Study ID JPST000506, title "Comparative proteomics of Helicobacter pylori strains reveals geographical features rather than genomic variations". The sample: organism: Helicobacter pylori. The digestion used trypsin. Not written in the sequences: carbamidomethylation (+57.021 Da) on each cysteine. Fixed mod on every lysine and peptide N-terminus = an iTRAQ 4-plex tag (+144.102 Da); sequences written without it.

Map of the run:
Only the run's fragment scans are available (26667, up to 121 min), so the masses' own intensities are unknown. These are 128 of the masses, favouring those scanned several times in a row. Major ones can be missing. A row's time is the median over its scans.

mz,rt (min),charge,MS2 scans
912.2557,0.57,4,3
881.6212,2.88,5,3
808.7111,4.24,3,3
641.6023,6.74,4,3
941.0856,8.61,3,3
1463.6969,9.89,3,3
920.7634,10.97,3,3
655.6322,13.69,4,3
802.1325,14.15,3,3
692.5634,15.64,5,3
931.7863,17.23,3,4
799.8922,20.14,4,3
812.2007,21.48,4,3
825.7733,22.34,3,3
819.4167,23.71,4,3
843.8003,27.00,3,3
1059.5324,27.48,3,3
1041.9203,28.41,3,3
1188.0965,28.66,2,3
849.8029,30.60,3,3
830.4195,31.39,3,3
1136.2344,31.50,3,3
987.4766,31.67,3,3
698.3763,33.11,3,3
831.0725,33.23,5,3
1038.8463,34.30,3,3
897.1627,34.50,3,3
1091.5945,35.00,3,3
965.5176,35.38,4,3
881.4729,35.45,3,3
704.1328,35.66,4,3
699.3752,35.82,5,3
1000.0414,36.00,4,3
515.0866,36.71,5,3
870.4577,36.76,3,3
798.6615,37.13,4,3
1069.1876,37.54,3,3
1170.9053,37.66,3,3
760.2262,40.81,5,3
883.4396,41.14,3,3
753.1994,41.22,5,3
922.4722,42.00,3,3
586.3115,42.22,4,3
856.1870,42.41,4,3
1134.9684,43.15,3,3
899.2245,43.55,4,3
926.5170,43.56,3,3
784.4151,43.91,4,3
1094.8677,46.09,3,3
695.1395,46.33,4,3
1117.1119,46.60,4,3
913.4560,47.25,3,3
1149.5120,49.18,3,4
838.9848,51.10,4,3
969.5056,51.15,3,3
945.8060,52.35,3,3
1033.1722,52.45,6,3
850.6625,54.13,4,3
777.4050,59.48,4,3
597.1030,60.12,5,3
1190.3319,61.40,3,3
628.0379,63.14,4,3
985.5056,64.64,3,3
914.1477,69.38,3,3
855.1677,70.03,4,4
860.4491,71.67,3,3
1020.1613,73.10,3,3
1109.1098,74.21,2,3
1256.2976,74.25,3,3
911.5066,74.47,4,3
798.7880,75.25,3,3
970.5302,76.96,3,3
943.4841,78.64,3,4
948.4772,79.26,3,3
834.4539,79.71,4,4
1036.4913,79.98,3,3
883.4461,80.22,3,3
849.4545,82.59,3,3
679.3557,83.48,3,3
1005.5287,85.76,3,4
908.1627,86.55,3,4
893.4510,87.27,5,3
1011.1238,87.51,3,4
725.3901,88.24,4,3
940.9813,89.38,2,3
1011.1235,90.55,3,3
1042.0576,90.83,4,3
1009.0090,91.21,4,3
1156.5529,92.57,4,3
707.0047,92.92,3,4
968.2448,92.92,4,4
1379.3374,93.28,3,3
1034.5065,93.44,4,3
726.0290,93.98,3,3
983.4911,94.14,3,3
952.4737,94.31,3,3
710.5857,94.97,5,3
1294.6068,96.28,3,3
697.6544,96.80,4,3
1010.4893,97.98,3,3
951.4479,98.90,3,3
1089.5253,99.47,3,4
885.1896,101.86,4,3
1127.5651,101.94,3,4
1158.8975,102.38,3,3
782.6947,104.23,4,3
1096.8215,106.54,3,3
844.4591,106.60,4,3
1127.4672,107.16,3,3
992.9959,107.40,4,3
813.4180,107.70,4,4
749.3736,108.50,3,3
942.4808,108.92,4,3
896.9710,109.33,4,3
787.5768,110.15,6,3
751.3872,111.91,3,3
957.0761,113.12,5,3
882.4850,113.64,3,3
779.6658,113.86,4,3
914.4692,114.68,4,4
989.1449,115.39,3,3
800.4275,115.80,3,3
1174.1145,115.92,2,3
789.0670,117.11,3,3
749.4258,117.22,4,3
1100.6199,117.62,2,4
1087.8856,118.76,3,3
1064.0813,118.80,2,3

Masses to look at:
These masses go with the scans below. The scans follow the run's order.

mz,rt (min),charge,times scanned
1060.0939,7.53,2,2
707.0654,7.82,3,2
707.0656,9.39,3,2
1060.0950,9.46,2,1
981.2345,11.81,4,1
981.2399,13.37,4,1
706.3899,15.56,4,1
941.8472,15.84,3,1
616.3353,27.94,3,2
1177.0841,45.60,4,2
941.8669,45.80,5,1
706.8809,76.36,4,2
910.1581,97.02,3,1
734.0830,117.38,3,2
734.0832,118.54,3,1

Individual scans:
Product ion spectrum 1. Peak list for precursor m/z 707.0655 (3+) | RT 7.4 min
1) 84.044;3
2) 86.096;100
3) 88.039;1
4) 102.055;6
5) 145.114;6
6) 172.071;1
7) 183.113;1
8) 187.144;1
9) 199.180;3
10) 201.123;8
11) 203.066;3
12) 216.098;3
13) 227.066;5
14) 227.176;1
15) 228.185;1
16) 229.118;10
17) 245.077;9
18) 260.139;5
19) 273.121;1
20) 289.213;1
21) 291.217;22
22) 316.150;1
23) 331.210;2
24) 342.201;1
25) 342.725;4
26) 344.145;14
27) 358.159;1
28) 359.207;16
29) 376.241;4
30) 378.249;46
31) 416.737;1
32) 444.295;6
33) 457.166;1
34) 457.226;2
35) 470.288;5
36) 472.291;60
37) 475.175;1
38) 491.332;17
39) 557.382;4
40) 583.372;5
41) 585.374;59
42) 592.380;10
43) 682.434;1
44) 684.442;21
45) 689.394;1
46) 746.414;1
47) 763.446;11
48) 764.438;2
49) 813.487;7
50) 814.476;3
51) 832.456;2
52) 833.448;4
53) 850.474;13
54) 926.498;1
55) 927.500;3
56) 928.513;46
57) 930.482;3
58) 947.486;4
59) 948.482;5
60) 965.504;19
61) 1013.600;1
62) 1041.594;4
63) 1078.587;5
Interpretation: DVLIVEDIIDSGNTLSK (prob. 99%)
Peak identities: 84.04 immonium E-H2O; 86.10 immonium L/I; 88.04 immonium D; 102.06 immonium E; 172.07 internal GN; 183.11 internal LS-H2O; 199.18 internal LI-CO; 201.12 internal LS; 203.07 internal DS; 216.10 internal NT; 227.07 internal ED-H2O; 227.18 internal LI; 229.12 internal VE; 245.08 internal ED; 260.14 b1; 273.12 internal GNT; 291.22 y1; 316.15 internal IDS; 331.21 a2; 342.20 internal IVE; 344.15 internal VED; 358.16 internal EDI; 359.21 b2; 378.25 y2; 416.74 y7-H2O++; 444.30 a3; 472.29 b3; 491.33 y3; 557.38 a4; 585.37 b4; 592.38 y4; 684.44 b5; 689.39 y5-NH3; 746.41 y6-NH3; 763.45 y6; 813.49 b6; 833.45 y7-NH3; 850.47 y7; 928.51 b7; 947.49 y8-H2O; 948.48 y8-NH3; 965.50 y8; 1013.60 a8; 1041.59 b8; 1078.59 y9

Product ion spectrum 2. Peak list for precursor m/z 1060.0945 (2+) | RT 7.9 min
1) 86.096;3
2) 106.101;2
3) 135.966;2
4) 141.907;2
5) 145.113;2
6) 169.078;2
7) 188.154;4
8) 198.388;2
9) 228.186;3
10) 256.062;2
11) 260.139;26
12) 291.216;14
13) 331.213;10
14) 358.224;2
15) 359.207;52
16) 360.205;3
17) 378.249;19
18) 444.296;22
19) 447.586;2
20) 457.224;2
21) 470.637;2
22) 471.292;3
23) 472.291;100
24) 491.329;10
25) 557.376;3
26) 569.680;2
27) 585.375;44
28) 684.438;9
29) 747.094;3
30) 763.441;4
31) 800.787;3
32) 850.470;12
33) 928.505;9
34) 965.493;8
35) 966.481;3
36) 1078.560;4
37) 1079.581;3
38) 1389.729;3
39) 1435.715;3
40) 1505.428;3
Same neutral mass as scan 1, at another charge and at about the same time. Recurring here: that scan's b5, b7, y1, y2, y3, y6, y7 and y8.
Interpretation: DVLIVEDIIDSGNTLSK (prob. 99%)
Peak identities: 86.10 immonium L/I; 260.14 b1; 291.22 y1; 331.21 a2; 359.21 b2; 378.25 y2; 444.30 a3; 472.29 b3; 491.33 y3; 557.38 a4; 585.38 b4; 684.44 b5; 763.44 y6; 850.47 y7; 928.51 b7; 965.49 y8; 1435.72 y12

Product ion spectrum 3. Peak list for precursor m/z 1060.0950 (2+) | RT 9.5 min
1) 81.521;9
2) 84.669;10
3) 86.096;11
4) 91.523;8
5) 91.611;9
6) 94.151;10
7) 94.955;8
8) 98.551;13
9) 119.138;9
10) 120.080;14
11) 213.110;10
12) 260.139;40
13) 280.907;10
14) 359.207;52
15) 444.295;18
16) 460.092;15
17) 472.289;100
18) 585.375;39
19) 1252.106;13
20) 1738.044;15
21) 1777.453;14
The same neutral mass as scan 1, in a different charge state, but 2 min later. Shared peaks include that scan's b1, b2, b3 and b4.
Interpretation: DVLIVEDIIDSGNTLSK (prob. 90%)
Peak identities: 86.10 immonium L/I; 260.14 b1; 359.21 b2; 444.30 a3; 472.29 b3; 585.38 b4

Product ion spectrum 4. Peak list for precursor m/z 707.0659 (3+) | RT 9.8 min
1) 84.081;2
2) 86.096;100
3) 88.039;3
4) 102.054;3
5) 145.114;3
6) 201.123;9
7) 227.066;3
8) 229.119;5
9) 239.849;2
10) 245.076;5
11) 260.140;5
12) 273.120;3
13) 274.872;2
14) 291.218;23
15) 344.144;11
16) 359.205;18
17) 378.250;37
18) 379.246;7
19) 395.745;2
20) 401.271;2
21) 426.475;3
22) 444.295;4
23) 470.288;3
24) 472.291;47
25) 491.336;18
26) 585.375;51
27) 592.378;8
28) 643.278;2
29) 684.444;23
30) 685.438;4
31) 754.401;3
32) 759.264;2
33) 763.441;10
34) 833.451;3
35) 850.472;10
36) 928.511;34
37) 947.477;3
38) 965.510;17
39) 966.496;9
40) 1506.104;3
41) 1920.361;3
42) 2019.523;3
Same neutral mass as scan 3, in a different charge state and at about the same time. The peaks in common include scan 3's b1, b2, b3 and b4.
Interpretation: DVLIVEDIIDSGNTLSK (prob. 99%)
Peak identities: 86.10 immonium L/I; 88.04 immonium D; 102.05 immonium E; 201.12 internal LS; 227.07 internal ED-H2O; 229.12 internal VE; 245.08 internal ED; 260.14 b1; 273.12 internal GNT; 291.22 y1; 344.14 internal VED; 359.21 b2; 378.25 y2; 444.30 a3; 472.29 b3; 491.34 y3; 585.38 b4; 592.38 y4; 684.44 b5; 763.44 y6; 833.45 y7-NH3; 850.47 y7; 928.51 b7; 947.48 y8-H2O; 965.51 y8

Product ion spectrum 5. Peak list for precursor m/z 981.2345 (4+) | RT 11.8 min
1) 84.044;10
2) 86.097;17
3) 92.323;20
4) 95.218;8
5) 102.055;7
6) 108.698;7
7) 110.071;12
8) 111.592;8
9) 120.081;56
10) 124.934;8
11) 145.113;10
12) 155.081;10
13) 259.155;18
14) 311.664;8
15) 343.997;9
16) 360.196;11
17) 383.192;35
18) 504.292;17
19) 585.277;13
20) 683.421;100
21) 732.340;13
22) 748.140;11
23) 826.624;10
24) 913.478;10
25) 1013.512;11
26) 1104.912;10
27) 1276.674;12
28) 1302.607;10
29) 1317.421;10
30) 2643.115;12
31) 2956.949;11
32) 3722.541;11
Interpretation: NPDNFFAENEQAAFHPGHIVPGLDFTNDPLLQGR (prob. 60%); something else (prob. 40%)
Peak identities: 84.04 immonium E-H2O; 86.10 immonium L/I; 102.06 immonium E; 110.07 immonium H; 120.08 immonium F; 155.08 internal PG; 259.16 b1; 360.20 y3; 383.19 internal PGLD; 504.29 internal PGHIV; 585.28 b4; 683.42 y6; 732.34 b5

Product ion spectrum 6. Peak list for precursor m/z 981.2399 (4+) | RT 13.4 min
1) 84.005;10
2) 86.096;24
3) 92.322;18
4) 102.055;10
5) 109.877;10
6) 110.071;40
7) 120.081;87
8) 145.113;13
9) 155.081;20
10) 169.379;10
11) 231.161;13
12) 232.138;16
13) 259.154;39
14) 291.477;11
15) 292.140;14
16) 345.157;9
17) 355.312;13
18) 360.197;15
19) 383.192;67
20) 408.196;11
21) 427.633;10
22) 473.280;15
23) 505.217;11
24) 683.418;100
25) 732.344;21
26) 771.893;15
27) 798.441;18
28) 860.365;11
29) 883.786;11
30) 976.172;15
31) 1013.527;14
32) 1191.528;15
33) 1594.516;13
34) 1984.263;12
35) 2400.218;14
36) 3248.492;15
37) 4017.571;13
Interpretation: NPDNFFAENEQAAFHPGHIVPGLDFTNDPLLQGR (prob. 90%)
Peak identities: 86.10 immonium L/I; 102.06 immonium E; 110.07 immonium H; 120.08 immonium F; 155.08 internal PG; 231.16 a1; 232.14 y2; 259.15 b1; 292.14 internal HPG; 360.20 y3; 383.19 internal PGLD; 473.28 y4; 683.42 y6; 732.34 b5; 771.89 y14++; 798.44 y7; 1013.53 y9

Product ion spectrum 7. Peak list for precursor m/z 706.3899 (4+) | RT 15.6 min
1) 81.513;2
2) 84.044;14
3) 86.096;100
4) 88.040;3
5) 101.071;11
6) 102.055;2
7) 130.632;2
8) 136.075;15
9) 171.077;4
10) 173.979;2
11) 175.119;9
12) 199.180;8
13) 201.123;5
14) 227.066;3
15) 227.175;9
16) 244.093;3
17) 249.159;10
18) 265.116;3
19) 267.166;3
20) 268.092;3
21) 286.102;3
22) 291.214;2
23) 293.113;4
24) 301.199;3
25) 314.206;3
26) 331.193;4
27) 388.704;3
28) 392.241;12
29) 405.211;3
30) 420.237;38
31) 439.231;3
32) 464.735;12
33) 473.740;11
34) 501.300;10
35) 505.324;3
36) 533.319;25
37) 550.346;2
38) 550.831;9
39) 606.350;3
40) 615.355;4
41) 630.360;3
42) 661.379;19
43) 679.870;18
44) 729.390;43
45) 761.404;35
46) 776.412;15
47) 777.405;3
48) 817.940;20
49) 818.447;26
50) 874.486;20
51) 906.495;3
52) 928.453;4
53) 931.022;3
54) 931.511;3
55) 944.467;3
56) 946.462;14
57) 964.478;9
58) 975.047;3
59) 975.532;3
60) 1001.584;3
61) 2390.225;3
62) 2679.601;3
Interpretation: FQLQDIM(+15.99)MDFKGPVPAGLLIER (prob. 40%); FQLQDIMM(+15.99)DFKGPVPAGLLIER (prob. 35%); something else (prob. 25%)
Peak identities under the best match: 84.04 immonium E-H2O; 86.10 immonium L/I; 88.04 immonium D; 101.07 immonium Q; 102.06 immonium E; 175.12 y1; 392.24 a2; 420.24 b2; 505.32 a3; 533.32 b3; 661.38 b4; 776.41 b5

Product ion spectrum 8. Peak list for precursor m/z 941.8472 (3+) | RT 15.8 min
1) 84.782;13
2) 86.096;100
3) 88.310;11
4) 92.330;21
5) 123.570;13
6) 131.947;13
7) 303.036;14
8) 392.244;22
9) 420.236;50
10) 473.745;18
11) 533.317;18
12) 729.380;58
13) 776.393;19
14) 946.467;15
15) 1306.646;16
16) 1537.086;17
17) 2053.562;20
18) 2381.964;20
Interpretation: FQLQDIM(+15.99)MDFKGPVPAGLLIER selected as M+1 (prob. 30%); FQLQDIMM(+15.99)DFKGPVPAGLLIER selected as M+1 (prob. 25%); something else (prob. 45%)
Peak identities under the best match: 86.10 immonium L/I; 392.24 a2; 420.24 b2; 533.32 b3; 776.39 b5

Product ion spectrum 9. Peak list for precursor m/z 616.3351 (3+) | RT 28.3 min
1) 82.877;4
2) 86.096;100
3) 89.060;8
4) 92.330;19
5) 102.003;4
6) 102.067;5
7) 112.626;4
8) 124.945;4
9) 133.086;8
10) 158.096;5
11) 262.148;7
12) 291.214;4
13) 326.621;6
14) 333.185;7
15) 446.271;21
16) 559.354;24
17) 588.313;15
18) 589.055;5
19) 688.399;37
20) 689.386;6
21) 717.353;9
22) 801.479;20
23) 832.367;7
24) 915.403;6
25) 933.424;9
Interpretation: GLGTDEDTLIEILASR (prob. 99%)
Peak identities: 86.10 immonium L/I; 262.15 y2; 333.19 y3; 446.27 y4; 559.35 y5; 588.31 b5; 688.40 y6; 717.35 b6; 801.48 y7; 832.37 b7; 915.40 b8-H2O; 933.42 b8

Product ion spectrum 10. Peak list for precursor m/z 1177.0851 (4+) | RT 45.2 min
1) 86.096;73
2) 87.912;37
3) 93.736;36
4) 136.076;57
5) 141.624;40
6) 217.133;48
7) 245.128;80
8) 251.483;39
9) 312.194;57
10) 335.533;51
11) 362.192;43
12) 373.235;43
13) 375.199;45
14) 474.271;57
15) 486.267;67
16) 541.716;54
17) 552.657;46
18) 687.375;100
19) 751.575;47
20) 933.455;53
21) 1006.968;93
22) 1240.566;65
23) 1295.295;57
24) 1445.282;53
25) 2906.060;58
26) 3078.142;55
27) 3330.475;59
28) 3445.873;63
Interpretation: TEVVNYCTEAPFIQTLCPTLVLGPGSINQAHQPDEYLETR (prob. 60%); something else (prob. 40%)
Peak identities: 86.10 immonium L/I; 136.08 immonium Y; 312.19 internal PTL; 375.20 b2; 474.27 b3; 486.27 internal PFIQ; 687.38 b5; 1240.57 b9

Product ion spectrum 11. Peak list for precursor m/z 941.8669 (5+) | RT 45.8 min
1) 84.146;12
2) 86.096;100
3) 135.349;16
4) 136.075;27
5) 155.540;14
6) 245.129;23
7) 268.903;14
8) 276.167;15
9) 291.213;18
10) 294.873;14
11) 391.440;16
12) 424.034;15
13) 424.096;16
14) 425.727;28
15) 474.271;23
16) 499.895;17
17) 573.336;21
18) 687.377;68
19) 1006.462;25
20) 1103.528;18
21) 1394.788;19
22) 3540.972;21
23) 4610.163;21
Interpretation: TEVVNYCTEAPFIQTLCPTLVLGPGSINQAHQPDEYLETR (prob. 60%); something else (prob. 40%)
Peak identities: 86.10 immonium L/I; 136.08 immonium Y; 245.13 internal PF; 276.17 y2; 474.27 b3; 573.34 b4; 687.38 b5; 1006.46 y18++; 1103.53 y20-H2O++

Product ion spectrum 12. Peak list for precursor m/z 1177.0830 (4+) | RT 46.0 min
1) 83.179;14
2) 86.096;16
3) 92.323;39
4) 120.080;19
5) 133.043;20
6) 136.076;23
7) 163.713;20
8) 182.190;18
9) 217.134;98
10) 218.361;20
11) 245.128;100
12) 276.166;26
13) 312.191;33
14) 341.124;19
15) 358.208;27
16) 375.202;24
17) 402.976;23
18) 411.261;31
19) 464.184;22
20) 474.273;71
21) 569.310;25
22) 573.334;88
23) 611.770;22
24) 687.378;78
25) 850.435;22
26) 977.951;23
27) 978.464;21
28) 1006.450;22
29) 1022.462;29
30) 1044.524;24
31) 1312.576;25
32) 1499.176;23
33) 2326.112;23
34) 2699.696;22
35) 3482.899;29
Interpretation: TEVVNYCTEAPFIQTLCPTLVLGPGSINQAHQPDEYLETR (prob. 60%); something else (prob. 40%)
Peak identities: 86.10 immonium L/I; 120.08 immonium F; 133.04 immonium C(cam); 136.08 immonium Y; 276.17 y2; 312.19 internal PTL; 375.20 b2; 411.26 internal PTLV; 474.27 b3; 573.33 b4; 687.38 b5; 850.44 b6; 977.95 y17++; 1022.46 y8

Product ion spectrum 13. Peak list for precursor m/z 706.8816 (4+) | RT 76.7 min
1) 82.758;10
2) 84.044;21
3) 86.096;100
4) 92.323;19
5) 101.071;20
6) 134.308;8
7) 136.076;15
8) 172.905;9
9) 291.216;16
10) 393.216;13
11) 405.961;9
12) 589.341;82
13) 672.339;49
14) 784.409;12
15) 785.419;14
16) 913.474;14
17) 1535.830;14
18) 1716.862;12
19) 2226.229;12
Interpretation: VANQDLQVQLDQALQQALDPNSK (prob. 60%); something else (prob. 40%)
Peak identities: 84.04 immonium Q-NH3; 86.10 immonium L/I; 101.07 immonium Q; 291.22 y1; 589.34 y4; 672.34 b5; 785.42 b6; 913.47 b7

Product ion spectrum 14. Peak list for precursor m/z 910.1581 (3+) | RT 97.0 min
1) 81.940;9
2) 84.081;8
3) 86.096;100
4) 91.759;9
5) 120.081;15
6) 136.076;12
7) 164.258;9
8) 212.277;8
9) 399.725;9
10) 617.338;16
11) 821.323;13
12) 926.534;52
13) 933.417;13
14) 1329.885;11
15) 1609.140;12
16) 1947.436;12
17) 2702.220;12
Interpretation: TSIEDQDELSSLLQVPLVAGTVNR (prob. 60%); something else (prob. 40%)
Peak identities: 86.10 immonium L/I; 617.34 y6; 926.53 y9; 933.42 b7

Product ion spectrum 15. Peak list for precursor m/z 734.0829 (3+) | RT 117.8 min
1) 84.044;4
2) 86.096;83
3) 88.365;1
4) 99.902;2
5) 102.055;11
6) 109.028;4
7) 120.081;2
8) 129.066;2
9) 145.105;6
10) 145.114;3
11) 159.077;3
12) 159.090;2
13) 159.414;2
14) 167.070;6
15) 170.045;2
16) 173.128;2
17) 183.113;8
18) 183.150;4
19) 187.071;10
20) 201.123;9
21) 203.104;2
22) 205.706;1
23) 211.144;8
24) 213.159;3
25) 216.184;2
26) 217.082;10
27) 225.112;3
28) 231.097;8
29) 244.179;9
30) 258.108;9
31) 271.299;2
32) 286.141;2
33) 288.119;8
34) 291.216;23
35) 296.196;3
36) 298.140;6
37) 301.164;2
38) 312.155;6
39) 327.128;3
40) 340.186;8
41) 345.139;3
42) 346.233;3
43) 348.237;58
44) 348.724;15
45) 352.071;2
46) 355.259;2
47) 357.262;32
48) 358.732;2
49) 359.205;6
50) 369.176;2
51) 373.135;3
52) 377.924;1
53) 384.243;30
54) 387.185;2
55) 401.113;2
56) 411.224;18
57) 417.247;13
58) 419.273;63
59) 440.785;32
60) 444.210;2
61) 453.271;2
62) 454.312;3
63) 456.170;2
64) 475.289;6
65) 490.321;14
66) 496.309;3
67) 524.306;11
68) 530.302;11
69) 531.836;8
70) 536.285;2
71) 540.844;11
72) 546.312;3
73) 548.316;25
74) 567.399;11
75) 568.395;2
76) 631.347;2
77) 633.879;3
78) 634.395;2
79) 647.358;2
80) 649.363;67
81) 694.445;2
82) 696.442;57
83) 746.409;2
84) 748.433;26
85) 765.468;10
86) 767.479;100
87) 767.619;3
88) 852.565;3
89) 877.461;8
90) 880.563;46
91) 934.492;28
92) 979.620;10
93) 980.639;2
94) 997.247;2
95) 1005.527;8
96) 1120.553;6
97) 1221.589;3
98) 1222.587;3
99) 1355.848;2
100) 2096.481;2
Interpretation: VLPLEALVTDAGEVTEAGK (prob. 99%)
Peak identities: 84.04 immonium E-H2O; 86.10 immonium L/I; 102.06 immonium E; 129.07 internal AG; 159.08 internal DA-CO; 173.13 internal VT-CO; 183.11 internal VT-H2O; 183.15 internal LP-CO; 187.07 internal DA; 201.12 internal VT; 203.10 internal TE-CO; 211.14 internal LP; 213.16 internal LV; 216.18 a1; 217.08 internal TD; 231.10 internal TE; 244.18 b1; 258.11 internal AGE; 286.14 internal GEV; 288.12 internal TDA; 291.22 y1; 340.19 internal PLE; 345.14 internal TDAG; 348.24 y2; 357.26 b2; 373.14 internal DAGE; 387.19 internal VTDA; 411.22 internal PLEA; 419.27 y3; 453.27 internal LPLE; 454.31 b3; 524.31 internal PLEAL; 530.30 y4-H2O; 548.32 y4; 567.40 b4; 631.35 y5-H2O; 649.36 y5; 696.44 b5; 748.43 y6; 767.48 b6; 852.57 a7; 880.56 b7; 934.49 y8; 979.62 b8; 1005.53 y9; 1120.55 y10

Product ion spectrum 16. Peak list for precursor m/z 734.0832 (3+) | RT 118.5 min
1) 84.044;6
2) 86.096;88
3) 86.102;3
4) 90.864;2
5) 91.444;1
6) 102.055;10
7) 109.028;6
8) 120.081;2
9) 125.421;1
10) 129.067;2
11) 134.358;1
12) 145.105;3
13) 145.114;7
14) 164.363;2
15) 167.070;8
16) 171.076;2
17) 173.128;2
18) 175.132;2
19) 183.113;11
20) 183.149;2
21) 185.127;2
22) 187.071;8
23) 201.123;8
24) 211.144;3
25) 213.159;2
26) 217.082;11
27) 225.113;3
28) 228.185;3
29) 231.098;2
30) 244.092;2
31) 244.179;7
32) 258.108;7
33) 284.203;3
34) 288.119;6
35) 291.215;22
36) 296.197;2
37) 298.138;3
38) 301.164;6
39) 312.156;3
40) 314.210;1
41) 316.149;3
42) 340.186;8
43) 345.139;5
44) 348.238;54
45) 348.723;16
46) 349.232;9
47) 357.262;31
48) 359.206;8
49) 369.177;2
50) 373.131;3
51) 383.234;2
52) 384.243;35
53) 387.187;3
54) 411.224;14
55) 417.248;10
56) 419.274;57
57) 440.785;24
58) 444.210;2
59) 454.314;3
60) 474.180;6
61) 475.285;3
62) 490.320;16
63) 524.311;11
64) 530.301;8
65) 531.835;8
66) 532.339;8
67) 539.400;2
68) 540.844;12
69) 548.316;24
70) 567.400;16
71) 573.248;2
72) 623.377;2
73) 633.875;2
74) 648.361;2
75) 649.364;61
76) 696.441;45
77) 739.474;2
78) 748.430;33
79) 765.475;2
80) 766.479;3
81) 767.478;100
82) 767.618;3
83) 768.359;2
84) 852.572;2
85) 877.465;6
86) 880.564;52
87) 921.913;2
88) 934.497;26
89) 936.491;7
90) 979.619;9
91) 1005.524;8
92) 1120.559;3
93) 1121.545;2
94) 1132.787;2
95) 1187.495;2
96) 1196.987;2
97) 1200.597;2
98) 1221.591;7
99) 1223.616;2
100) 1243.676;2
The same precursor as scan 15. Recurring here: that scan's y2, y3, y4, y5, y6, y8, y9 and y10.
Interpretation: VLPLEALVTDAGEVTEAGK (prob. 99%)
Peak identities: 84.04 immonium E-H2O; 86.10 immonium L/I; 102.06 immonium E; 129.07 internal AG; 173.13 internal VT-CO; 183.11 internal VT-H2O; 183.15 internal LP-CO; 185.13 internal AL; 187.07 internal DA; 201.12 internal VT; 211.14 internal LP; 213.16 internal LV; 217.08 internal TD; 231.10 internal TE; 244.09 internal DAG; 244.18 b1; 258.11 internal AGE; 288.12 internal TDA; 291.22 y1; 296.20 internal LVT-H2O; 298.14 internal VTD-H2O; 314.21 internal LVT; 316.15 internal VTD; 340.19 internal PLE; 345.14 internal TDAG; 348.24 y2; 357.26 b2; 387.19 internal VTDA; 411.22 internal PLEA; 419.27 y3; 454.31 b3; 524.31 internal PLEAL; 530.30 y4-H2O; 539.40 a4; 548.32 y4; 567.40 b4; 623.38 internal PLEALV; 649.36 y5; 696.44 b5; 748.43 y6; 767.48 b6; 852.57 a7; 877.47 y7; 880.56 b7; 934.50 y8; 1005.52 y9; 1120.56 y10

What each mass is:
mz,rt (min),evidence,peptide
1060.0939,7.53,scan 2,DVLIVEDIIDSGNTLSK
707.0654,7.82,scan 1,DVLIVEDIIDSGNTLSK
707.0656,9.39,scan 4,DVLIVEDIIDSGNTLSK
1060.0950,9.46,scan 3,DVLIVEDIIDSGNTLSK
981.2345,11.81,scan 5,NPDNFFAENEQAAFHPGHIVPGLDFTNDPLLQGR (uncertain)
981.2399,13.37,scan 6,NPDNFFAENEQAAFHPGHIVPGLDFTNDPLLQGR
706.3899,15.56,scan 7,FQLQDIM(+15.99)MDFKGPVPAGLLIER (only a guess)
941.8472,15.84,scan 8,FQLQDIM(+15.99)MDFKGPVPAGLLIER selected as M+1 (only a guess)
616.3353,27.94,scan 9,GLGTDEDTLIEILASR
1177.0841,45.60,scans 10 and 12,TEVVNYCTEAPFIQTLCPTLVLGPGSINQAHQPDEYLETR (uncertain)
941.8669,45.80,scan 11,TEVVNYCTEAPFIQTLCPTLVLGPGSINQAHQPDEYLETR (uncertain)
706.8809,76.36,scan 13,VANQDLQVQLDQALQQALDPNSK (uncertain)
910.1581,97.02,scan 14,TSIEDQDELSSLLQVPLVAGTVNR (uncertain)
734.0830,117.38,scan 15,VLPLEALVTDAGEVTEAGK
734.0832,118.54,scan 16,VLPLEALVTDAGEVTEAGK